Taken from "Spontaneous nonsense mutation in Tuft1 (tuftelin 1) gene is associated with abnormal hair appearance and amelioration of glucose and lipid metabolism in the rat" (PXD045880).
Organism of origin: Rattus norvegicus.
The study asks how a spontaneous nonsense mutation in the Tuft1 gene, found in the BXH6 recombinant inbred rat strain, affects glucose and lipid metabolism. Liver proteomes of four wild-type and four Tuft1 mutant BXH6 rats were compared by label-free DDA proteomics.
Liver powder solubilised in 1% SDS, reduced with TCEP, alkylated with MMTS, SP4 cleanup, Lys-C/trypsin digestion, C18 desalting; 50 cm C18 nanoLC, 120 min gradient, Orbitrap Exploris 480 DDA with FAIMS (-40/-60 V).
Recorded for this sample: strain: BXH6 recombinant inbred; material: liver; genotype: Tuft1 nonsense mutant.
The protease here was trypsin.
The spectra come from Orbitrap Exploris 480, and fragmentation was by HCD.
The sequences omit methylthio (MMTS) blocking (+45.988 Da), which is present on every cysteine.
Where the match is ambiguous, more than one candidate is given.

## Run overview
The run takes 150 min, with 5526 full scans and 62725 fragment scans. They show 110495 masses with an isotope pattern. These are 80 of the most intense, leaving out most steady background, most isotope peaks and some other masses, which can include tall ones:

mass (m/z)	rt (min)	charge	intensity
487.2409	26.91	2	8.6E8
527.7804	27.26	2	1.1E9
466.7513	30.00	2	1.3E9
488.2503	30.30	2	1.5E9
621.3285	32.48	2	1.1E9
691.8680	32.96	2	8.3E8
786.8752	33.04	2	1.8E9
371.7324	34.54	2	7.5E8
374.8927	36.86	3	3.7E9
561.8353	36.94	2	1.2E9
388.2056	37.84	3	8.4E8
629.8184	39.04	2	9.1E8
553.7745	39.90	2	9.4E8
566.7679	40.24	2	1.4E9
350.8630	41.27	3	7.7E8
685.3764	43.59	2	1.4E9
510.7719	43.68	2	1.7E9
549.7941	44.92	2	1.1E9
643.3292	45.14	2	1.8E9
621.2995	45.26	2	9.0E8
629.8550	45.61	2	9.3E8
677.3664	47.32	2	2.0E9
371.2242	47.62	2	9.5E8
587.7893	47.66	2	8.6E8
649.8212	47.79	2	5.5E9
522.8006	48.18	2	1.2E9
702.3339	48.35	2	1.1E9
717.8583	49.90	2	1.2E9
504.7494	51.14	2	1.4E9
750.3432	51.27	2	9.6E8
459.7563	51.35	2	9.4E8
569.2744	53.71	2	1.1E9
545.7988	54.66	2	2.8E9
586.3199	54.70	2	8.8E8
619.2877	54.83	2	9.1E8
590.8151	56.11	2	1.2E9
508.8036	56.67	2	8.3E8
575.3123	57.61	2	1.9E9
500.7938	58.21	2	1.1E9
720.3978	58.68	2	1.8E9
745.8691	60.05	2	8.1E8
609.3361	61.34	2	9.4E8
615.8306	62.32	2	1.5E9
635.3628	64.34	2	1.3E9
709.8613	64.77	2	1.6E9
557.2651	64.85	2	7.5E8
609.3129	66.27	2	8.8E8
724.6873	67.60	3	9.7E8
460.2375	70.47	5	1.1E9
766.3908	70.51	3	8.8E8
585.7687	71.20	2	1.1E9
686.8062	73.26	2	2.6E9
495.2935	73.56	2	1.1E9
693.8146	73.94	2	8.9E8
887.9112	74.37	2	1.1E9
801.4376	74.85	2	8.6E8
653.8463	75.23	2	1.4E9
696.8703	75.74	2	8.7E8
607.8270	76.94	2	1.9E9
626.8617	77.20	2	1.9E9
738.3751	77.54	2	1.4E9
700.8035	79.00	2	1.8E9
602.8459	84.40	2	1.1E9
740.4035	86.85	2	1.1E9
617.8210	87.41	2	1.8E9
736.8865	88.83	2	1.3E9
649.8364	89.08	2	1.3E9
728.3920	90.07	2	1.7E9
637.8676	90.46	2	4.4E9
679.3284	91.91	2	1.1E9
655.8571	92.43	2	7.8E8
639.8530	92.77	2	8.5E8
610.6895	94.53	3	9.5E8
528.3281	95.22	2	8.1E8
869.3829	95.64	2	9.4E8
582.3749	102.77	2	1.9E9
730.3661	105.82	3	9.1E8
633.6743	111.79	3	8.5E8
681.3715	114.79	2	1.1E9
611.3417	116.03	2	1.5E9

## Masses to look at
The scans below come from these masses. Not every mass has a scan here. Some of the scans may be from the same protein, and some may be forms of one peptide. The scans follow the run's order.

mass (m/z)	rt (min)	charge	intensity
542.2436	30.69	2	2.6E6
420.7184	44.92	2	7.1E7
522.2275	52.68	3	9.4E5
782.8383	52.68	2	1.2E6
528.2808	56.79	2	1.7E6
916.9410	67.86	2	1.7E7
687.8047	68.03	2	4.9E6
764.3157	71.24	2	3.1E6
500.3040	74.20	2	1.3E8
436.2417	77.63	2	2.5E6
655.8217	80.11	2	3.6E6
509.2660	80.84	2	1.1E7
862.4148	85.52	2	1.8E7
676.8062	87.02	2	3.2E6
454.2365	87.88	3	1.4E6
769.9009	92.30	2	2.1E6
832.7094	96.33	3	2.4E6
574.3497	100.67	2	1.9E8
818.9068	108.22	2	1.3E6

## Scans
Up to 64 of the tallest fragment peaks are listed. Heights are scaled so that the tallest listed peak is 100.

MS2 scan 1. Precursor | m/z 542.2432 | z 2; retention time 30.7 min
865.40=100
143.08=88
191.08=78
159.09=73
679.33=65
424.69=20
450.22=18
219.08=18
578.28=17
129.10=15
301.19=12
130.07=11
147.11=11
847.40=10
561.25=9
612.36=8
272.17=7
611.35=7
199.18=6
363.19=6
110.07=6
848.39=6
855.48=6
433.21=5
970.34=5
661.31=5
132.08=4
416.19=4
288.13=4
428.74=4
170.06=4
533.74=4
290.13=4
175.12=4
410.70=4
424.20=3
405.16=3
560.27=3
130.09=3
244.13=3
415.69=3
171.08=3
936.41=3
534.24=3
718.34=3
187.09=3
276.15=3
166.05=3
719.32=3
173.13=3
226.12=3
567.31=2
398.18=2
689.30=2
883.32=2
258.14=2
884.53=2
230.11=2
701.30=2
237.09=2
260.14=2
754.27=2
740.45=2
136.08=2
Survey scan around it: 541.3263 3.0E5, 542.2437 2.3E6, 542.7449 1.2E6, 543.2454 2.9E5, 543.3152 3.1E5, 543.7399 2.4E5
Ions assigned: 129.10 y1-18, 130.09 y1-17, 147.11 y1, 159.09 Imm-W, 191.08 a2, 219.08 b2, 230.11 int. TQ, 258.14 y2-18, 260.14 int. WT-28, 276.15 y2, 288.13 int. WT, 363.19 y3, 405.16 b3, 424.20 y7-18^2, 424.69 y7-17^2, 433.21 y7^2, 450.22 y4, 560.27 y5-18, 561.25 y5-17, 578.28 y5, 661.31 y6-18, 679.33 y6, 847.40 y7-18, 865.40 y7
Leading candidate: SMWTQSSEK
Confidence: 0.99
Protein: MICOS complex subunit (Apool, A6IV95)

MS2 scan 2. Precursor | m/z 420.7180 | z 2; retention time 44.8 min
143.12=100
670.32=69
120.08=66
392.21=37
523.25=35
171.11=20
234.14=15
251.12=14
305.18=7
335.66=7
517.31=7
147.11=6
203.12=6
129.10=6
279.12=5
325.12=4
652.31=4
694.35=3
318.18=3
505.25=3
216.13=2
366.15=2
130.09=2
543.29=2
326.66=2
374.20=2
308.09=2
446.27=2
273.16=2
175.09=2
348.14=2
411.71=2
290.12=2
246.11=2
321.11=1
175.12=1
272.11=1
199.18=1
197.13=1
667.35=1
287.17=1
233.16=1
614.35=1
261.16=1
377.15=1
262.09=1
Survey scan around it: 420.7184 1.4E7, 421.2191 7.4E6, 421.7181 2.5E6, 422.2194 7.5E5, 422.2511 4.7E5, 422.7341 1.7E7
Ions assigned: 120.08 Imm-F, 129.10 y1-18, 130.09 y1-17, 143.12 a2, 147.11 y1, 171.11 b2, 216.13 y2-18, 233.16 int. LF-28, 234.14 y2, 246.11 int. SAS, 251.12 int. FM-28, 261.16 int. LF, 272.11 int. MSA-18, 279.12 int. FM, 287.17 y3-18, 290.12 int. MSA, 305.18 y3, 318.18 b3, 326.66 y6-18^2, 335.66 y6^2, 348.14 int. FMS-18, 366.15 int. FMS, 374.20 y4-18, 392.21 y4, 411.71 precursor-18^2, 505.25 y5-18, 523.25 y5, 652.31 y6-18, 670.32 y6
Leading candidate: GLFMSASK
Confidence: 0.99
Protein: SEC14-like lipid binding 4 (Sec14l4, D3ZUU8)

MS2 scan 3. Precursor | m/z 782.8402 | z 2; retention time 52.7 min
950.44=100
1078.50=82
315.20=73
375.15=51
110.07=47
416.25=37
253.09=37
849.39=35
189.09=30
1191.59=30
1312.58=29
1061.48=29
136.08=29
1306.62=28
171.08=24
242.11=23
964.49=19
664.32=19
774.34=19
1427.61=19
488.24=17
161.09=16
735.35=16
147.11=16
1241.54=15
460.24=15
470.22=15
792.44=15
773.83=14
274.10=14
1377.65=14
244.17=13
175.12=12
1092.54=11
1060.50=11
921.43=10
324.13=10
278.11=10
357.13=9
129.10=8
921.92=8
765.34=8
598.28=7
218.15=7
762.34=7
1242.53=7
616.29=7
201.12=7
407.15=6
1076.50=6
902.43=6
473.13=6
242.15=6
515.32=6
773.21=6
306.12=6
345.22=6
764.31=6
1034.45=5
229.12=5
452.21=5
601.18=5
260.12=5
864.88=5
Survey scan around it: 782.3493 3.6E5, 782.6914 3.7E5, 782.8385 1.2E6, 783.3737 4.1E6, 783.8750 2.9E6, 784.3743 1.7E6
Ions assigned: 110.07 Imm-H, 175.12 y1, 253.09 b2, 306.12 b3-18, 324.13 b3, 473.13 b4, 601.18 b5, 773.83 precursor-18^2, 774.34 precursor-18^2 13C, 792.44 y8, 964.49 y10, 1092.54 y11, 1241.54 y12, 1312.58 y13, 1427.61 y14
Leading candidate: HDACQGDSGGVFAVR
Confidence: 0.99
Protein: Complement C1r subcomponent (C1r, B5DEH7)
Likely interfering peptide: TSADLQTNACVTPAK, 2+, precursor 783.36. Ions: 147.11 y1, 189.09 b2, 218.15 y2, 260.12 b3, 315.20 y3, 375.15 b4, 416.25 y4, 488.24 b5, 515.32 y5, 616.29 b6, 664.32 y6, 735.35 y7, 849.39 y8, 902.43 b9, 950.44 y9, 1078.50 y10, 1191.59 y11, 1306.62 y12, 1377.65 y13

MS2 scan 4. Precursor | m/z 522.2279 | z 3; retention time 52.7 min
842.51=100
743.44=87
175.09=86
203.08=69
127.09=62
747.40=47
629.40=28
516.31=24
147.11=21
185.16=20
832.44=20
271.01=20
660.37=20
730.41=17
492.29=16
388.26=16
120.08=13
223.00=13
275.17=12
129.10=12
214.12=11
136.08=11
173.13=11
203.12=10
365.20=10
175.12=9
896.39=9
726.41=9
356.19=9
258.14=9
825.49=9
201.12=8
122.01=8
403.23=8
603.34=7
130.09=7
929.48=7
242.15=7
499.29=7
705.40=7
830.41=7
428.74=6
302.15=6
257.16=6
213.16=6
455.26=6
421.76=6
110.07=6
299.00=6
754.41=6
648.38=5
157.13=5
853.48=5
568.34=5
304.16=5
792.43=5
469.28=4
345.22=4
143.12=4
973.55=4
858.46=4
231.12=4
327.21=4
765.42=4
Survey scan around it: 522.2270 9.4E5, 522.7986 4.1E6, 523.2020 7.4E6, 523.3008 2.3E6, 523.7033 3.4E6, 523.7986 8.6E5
Ions assigned: 110.07 Imm-H, 120.08 Imm-F, 175.12 y1, 257.16 y2-17, 345.22 y3, 492.29 y4, 648.38 y6, 705.40 y7, 792.43 y8
Leading candidate: HDACQGDSGGVFAVR
Confidence: 0.90
Protein: Complement C1r subcomponent (C1r, B5DEH7)
Likely interfering peptide: AMVNLQIQK, 2+, precursor 522.80. Ions: 147.11 y1, 203.08 b2, 275.17 y2, 302.15 b3, 388.26 y3, 516.31 y4, 629.40 y5, 743.44 y6, 842.51 y7, 973.55 y8

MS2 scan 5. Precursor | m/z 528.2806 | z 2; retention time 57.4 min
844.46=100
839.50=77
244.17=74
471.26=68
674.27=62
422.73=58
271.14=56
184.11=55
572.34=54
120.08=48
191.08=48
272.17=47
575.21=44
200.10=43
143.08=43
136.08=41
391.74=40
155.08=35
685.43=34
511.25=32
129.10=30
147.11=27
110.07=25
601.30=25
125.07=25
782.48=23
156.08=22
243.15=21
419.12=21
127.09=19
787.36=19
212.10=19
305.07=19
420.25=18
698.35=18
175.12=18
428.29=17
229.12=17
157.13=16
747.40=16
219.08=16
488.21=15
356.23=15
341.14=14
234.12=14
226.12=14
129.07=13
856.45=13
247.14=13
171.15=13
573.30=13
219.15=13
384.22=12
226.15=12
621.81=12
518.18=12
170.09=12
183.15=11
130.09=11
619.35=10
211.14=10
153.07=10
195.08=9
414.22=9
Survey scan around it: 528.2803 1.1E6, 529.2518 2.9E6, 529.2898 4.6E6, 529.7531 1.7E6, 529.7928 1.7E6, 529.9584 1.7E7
Ions assigned: 120.08 Imm-F, 129.10 y1-18, 130.09 y1-17, 147.11 y1, 184.11 a2, 195.08 b2-17, 212.10 b2, 226.15 y2-18, 244.17 y2, 341.14 int. PQD, 414.22 y7-17^2, 422.73 y7^2, 471.26 y8^2, 488.21 int. PQDF, 601.30 int. PQDFL, 619.35 y5, 698.35 int. PPQDFL, 747.40 y6, 844.46 y7
Leading candidate: NPPQDFLPK
Confidence: 0.99
Protein: MICOS complex subunit (Apool, A6IV95)

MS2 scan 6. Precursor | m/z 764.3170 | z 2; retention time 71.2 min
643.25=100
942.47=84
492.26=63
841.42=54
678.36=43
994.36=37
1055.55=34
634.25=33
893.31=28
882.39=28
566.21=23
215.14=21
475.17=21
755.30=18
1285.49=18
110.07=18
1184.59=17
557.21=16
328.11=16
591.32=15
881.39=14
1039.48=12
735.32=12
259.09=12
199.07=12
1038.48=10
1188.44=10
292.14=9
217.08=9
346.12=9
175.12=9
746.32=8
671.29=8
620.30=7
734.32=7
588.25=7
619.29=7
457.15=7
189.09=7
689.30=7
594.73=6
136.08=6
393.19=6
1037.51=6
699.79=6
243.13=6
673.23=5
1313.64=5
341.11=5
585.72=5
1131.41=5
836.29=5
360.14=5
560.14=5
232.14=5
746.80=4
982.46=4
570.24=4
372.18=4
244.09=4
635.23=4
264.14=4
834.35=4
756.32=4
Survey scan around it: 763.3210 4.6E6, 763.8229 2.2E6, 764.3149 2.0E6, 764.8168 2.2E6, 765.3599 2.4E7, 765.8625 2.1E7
Ions assigned: 110.07 Imm-H, 136.08 Imm-Y, 175.12 y1, 215.14 a2, 243.13 b2, 292.14 int. PGH, 393.19 int. PGHT, 557.21 y9-18^2, 560.14 y4, 566.21 y9^2, 585.72 y10-18^2, 594.73 y10^2, 634.25 y11-18^2, 643.25 y11^2, 673.23 y5, 699.79 y12^2, 755.30 precursor-18^2, 836.29 y6, 893.31 y7, 994.36 y8, 1037.51 b10-18, 1131.41 y9, 1188.44 y10, 1285.49 y11
Leading candidate: ELPGHTGYLSCCR
Confidence: 0.99
Protein: Guanine nucleotide-binding protein G(I)/G(S)/G(T) subunit beta-2 (Gnb2, P54313) (or a close relative)

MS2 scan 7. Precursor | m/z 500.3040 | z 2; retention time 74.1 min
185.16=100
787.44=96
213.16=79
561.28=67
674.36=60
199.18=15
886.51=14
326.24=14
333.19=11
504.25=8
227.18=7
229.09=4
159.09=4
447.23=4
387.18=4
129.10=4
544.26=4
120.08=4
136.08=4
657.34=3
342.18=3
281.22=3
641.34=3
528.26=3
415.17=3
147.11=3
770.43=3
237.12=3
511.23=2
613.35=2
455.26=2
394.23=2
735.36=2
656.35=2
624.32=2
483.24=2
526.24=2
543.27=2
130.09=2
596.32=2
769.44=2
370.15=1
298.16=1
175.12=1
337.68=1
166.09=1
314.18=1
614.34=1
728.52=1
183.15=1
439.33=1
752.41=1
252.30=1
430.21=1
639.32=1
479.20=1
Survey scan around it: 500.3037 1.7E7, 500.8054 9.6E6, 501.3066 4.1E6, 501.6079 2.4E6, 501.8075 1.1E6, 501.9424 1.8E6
Ions assigned: 129.10 y1-18, 130.09 y1-17, 147.11 y1, 159.09 Imm-W, 185.16 a2, 199.18 int. IL-28, 213.16 b2, 227.18 int. IL, 229.09 int. GGN, 326.24 b3, 333.19 y2, 337.68 y6^2, 342.18 int. LGGN, 394.23 y7^2, 415.17 int. GGNW, 439.33 b4, 447.23 y3, 504.25 y4, 561.28 y5, 674.36 y6, 770.43 y7-17, 787.44 y7, 886.51 y8
Leading candidate: IVILGGNWK
Confidence: 0.99
Protein: SEC14-like lipid binding 4 (Sec14l4, D3ZUU8)

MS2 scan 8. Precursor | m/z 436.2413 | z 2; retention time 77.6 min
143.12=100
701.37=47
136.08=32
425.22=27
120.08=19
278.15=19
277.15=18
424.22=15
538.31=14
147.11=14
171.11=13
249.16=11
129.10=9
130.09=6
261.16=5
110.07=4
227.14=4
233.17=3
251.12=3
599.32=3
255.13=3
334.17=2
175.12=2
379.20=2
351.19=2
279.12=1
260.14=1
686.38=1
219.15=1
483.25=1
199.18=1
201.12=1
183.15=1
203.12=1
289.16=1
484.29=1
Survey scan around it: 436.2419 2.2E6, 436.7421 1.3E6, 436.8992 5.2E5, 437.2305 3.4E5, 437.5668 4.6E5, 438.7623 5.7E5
Ions assigned: 120.08 Imm-F, 129.10 y1-18, 130.09 y1-17, 136.08 Imm-Y, 143.12 a2, 147.11 y1, 171.11 b2, 233.17 int. LF-28, 249.16 int. IY-28, 251.12 int. FM-28, 260.14 y2-18, 261.16 int. LF, 277.15 int. IY, 278.15 y2, 279.12 int. FM, 334.17 b3, 351.19 y5^2, 424.22 int. YLF, 425.22 y3, 538.31 y4, 701.37 y5
Leading candidate: GIYLFMK
Confidence: 0.98
Protein: MICOS complex subunit (Apool, A6IV95)

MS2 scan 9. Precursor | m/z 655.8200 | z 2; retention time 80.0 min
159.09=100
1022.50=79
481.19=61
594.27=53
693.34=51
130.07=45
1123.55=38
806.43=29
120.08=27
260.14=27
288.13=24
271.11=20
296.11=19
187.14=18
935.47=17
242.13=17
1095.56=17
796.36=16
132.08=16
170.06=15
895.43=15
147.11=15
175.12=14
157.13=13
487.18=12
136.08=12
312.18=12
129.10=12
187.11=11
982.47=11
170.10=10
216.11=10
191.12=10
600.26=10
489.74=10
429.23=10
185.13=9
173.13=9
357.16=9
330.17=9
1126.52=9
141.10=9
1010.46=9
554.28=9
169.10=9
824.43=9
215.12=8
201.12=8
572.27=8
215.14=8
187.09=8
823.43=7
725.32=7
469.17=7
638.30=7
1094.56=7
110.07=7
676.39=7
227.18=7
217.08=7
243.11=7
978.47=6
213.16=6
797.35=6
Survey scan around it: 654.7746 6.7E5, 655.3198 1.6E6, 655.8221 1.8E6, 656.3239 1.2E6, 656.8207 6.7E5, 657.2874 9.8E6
Ions assigned: 129.10 y1-18, 147.11 y1, 159.09 Imm-W, 213.16 int. IV, 217.08 int. SE, 260.14 a2, 288.13 b2, 296.11 y2, 330.17 int. SEI, 357.16 b3-18, 429.23 int. SEIV, 481.19 y4, 594.27 y5, 693.34 y6, 806.43 y7, 935.47 y8, 1022.50 y9, 1123.55 y10
Leading candidate: WTSEIVIGQCK with an M+1 precursor
Confidence: 0.90

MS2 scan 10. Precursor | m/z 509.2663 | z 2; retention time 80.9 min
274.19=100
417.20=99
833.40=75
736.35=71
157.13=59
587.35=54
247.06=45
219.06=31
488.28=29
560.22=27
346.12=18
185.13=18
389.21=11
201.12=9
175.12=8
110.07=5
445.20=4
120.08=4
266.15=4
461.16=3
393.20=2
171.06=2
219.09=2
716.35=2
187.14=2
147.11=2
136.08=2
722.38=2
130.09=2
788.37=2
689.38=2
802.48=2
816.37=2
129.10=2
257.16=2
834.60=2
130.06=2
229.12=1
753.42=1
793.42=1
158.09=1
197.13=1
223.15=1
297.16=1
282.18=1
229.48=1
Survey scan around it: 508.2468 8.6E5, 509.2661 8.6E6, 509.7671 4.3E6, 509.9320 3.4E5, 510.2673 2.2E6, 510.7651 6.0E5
Ions assigned: 157.13 a2, 158.09 y1-17, 175.12 y1, 185.13 b2, 219.06 int. PC-28, 247.06 int. PC, 257.16 y2-17, 274.19 y2, 282.18 b3, 346.12 int. PCV, 389.21 y3, 417.20 y7^2, 445.20 int. PCVV, 488.28 y4, 560.22 int. PCVVD, 587.35 y5, 736.35 y6, 816.37 y7-17, 833.40 y7
Leading candidate: ALPCVVDVR
Confidence: 0.99
Protein: Hydroxysteroid dehydrogenase-like protein 2 (Hsdl2, Q4V8F9)

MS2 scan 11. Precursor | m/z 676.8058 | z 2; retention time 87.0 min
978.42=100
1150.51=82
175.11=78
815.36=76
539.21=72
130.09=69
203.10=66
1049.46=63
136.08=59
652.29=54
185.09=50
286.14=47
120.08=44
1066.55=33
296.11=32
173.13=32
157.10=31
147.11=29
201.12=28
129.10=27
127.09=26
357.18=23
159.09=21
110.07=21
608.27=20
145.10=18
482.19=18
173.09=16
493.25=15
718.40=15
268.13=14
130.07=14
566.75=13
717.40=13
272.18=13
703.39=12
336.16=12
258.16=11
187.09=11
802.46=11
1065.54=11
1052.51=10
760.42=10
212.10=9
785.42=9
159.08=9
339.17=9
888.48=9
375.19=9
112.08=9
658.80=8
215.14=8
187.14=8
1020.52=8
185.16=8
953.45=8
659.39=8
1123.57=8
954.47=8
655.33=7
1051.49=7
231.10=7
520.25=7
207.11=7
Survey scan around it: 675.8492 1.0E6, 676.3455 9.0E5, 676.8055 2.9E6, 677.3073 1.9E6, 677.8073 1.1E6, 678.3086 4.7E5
Ions assigned: 129.10 y1-18, 130.09 y1-17, 136.08 Imm-Y, 145.10 int. TA-28, 147.11 y1, 159.09 Imm-W, 173.09 int. TA, 175.11 a2, 185.09 b2-18, 203.10 b2, 286.14 b3-18, 296.11 y2, 336.16 int. TAY, 357.18 b4-18, 375.19 b4, 482.19 y3, 539.21 y4, 566.75 y9-18^2, 652.29 y5, 815.36 y6, 978.42 y7, 1049.46 y8, 1150.51 y9
Leading candidate: TTTAYYIGWCK
Confidence: 0.99
Protein: MICOS complex subunit (Apool, A6IV95)

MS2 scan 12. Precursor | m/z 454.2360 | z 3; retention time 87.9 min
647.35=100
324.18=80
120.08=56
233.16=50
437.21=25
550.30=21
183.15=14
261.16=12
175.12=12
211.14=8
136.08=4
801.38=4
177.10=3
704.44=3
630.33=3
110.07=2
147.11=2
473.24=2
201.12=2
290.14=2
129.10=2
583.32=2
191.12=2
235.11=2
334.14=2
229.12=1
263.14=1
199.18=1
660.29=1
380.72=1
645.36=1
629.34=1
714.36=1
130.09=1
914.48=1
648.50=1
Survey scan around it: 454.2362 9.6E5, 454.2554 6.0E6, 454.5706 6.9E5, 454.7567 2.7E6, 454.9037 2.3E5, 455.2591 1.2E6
Ions assigned: 110.07 Imm-H, 120.08 Imm-F, 129.10 y1-18, 130.09 y1-17, 147.11 y1, 191.12 a2, 201.12 int. LS, 229.12 int. DI, 334.14 b3, 437.21 int. ADHL, 583.32 y5, 647.35 b6, 714.36 y6, 801.38 y7, 914.48 y8
Leading candidate: FADILSMADHLK
Confidence: 0.80
Protein: F-box only protein 30 (Fbxo30, Q5XI67), if the peptide is right

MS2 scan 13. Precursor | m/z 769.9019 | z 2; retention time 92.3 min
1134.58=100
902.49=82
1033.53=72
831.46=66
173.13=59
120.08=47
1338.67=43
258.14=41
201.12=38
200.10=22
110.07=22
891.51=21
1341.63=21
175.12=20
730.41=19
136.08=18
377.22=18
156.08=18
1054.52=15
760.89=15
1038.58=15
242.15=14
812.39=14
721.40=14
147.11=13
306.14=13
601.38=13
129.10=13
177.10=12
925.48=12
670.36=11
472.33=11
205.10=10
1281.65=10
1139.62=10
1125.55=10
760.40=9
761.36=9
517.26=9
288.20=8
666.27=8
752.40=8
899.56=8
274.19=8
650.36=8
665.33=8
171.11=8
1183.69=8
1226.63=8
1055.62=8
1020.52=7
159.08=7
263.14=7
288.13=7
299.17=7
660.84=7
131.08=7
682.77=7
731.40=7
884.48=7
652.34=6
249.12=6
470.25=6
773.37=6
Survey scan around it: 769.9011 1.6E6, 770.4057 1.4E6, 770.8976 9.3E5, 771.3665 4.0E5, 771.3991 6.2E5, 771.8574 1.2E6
Ions assigned: 120.08 Imm-F, 171.11 int. LG, 173.13 a2, 175.12 y1, 177.10 int. GF-28, 201.12 b2, 205.10 int. GF, 249.12 int. FT, 258.14 b3, 288.20 y2, 306.14 int. GFT, 472.33 y4, 660.84 y12-18^2, 730.41 y6, 760.89 precursor-18^2, 831.46 y7, 884.48 y8-18, 902.49 y8, 1033.53 y9, 1134.58 y10, 1281.65 y11, 1338.67 y12
Leading candidate: SLGFTMATEEAIIR
Confidence: 0.99
Protein: Major vault protein (Mvp, A6I9J8)
Likely interfering peptide: AQDTAELFFEDVR, 2+, precursor 770.86. Ions: 200.10 b2, 274.19 y2, 665.33 y5, 812.39 y6, 925.48 y7, 1054.52 y8, 1125.55 y9, 1341.63 y11

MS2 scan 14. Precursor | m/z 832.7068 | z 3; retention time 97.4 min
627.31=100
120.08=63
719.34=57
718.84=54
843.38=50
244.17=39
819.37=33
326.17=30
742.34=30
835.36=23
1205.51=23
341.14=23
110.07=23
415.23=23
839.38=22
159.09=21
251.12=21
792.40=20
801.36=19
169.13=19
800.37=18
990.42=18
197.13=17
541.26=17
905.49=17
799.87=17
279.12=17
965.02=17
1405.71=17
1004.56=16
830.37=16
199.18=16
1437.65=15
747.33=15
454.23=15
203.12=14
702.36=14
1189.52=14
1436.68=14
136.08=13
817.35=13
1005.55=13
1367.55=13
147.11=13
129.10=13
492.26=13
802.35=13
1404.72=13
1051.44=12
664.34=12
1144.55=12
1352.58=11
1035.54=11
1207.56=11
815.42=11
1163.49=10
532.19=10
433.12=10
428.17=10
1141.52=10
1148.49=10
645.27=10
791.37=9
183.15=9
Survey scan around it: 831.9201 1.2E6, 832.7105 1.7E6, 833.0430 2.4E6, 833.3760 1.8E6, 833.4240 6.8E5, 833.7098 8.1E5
Ions assigned: 120.08 Imm-F, 129.10 y1-18, 147.11 y1, 169.13 int. PV-28, 197.13 int. PV, 244.17 y2, 251.12 a2, 279.12 b2, 326.17 int. PVE, 341.14 int. PDQ, 415.23 y4, 454.23 int. PDQL, 627.31 y6, 742.34 y7, 791.37 a7, 801.36 b7-18, 802.35 b7-17, 819.37 b7, 830.37 y16-18^2, 839.38 y16^2, 843.38 y8, 990.42 y9, 1144.55 b10, 1148.49 y11, 1205.51 y12, 1352.58 y13
Leading candidate: FMSPDQLPVEFGGTM(ox)TDPDGNPK
Confidence: 0.99
Protein: SEC14-like lipid binding 4 (Sec14l4, D3ZUU8)

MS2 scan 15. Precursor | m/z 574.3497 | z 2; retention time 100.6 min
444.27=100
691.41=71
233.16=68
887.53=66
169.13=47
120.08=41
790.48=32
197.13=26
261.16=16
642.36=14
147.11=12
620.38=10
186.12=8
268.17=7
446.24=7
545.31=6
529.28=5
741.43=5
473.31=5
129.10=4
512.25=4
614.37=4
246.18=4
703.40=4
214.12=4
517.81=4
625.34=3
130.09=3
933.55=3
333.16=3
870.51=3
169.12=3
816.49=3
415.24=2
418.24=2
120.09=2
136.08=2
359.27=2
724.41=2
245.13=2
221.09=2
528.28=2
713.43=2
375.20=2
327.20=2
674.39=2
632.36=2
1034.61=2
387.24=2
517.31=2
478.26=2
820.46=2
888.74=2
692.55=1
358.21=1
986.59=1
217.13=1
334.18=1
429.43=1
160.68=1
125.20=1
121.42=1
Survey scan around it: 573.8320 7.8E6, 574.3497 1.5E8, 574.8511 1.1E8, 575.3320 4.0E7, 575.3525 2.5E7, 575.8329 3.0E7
Ions assigned: 120.08 Imm-F, 129.10 y1-18, 130.09 y1-17, 147.11 y1, 169.13 int. PV-28, 197.13 int. PV, 217.13 int. FP-28, 233.16 a2, 245.13 int. FP, 246.18 y2, 261.16 b2, 268.17 int. PVA, 327.20 int. NLV, 333.16 int. AFN, 358.21 b3, 359.27 y3, 375.20 int. FNL, 415.24 int. FPVA, 444.27 y8^2, 446.24 int. AFNL, 473.31 y4, 517.81 y9^2, 529.28 int. PVAFN, 620.38 y5, 642.36 int. PVAFNL, 674.39 y6-17, 691.41 y6, 790.48 y7, 870.51 y8-17, 887.53 y8, 1034.61 y9
Leading candidate: LFPVAFNLVK
Confidence: 0.99
Protein: SEC14-like lipid binding 4 (Sec14l4, D3ZUU8)

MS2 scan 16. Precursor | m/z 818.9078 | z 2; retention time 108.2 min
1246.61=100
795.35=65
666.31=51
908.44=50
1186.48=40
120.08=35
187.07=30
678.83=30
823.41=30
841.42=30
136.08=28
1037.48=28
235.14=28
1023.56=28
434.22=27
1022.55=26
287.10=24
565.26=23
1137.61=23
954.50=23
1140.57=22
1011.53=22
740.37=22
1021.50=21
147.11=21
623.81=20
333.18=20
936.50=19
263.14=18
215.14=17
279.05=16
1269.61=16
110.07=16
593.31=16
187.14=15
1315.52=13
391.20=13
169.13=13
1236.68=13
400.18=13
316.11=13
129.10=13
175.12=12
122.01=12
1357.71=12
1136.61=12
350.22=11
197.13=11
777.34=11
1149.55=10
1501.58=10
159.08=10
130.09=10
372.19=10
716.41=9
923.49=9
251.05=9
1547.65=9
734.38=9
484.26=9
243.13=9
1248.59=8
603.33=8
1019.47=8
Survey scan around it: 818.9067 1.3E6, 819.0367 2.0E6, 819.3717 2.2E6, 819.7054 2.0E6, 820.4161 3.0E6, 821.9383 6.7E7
Ions assigned: 136.08 Imm-Y, 175.12 y1, 235.14 a2, 263.14 b2, 391.20 b3, 603.33 y4, 623.81 y10^2, 678.83 y11-18^2, 716.41 y5, 1021.50 y8, 1149.55 y9, 1246.61 y10
Leading candidate: YVQPQGCVLEWIR
Confidence: 0.99
Protein: Putative phospholipase B-like 2 (Plbd2, Q4QQW8)

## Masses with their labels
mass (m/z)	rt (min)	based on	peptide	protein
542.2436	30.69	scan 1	SMWTQSSEK	Apool
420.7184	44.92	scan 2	GLFMSASK	Sec14l4
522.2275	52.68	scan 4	HDACQGDSGGVFAVR	C1r
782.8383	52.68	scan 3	HDACQGDSGGVFAVR	C1r
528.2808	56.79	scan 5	NPPQDFLPK	Apool
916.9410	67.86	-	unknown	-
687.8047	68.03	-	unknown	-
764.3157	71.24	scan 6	ELPGHTGYLSCCR	Gnb2 (or a close relative)
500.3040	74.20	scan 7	IVILGGNWK	Sec14l4
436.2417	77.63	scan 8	GIYLFMK	Apool
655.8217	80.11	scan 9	WTSEIVIGQCK with an M+1 precursor	-
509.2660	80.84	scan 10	ALPCVVDVR	Hsdl2
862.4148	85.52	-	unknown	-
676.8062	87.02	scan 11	TTTAYYIGWCK	Apool
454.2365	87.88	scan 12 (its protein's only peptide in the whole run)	FADILSMADHLK (uncertain)	Fbxo30, if the peptide is right (rests on one peptide)
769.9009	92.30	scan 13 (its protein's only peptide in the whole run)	SLGFTMATEEAIIR	Mvp (rests on one peptide)
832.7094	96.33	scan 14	FMSPDQLPVEFGGTM(ox)TDPDGNPK	Sec14l4
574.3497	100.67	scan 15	LFPVAFNLVK	Sec14l4
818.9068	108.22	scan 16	YVQPQGCVLEWIR	Plbd2

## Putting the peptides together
- Scans 1, 5, 8 and 11: 4 peptides of MICOS complex subunit (Apool, A6IV95). These scans cover residues 70-87, 106-114 and 181-189 of its 265 residues.
- Scans 2, 7, 14 and 15: 4 peptides of SEC14-like lipid binding 4 (Sec14l4, D3ZUU8). These scans cover residues 110-117, 197-206, 217-225 and 231-253 of its 412 residues.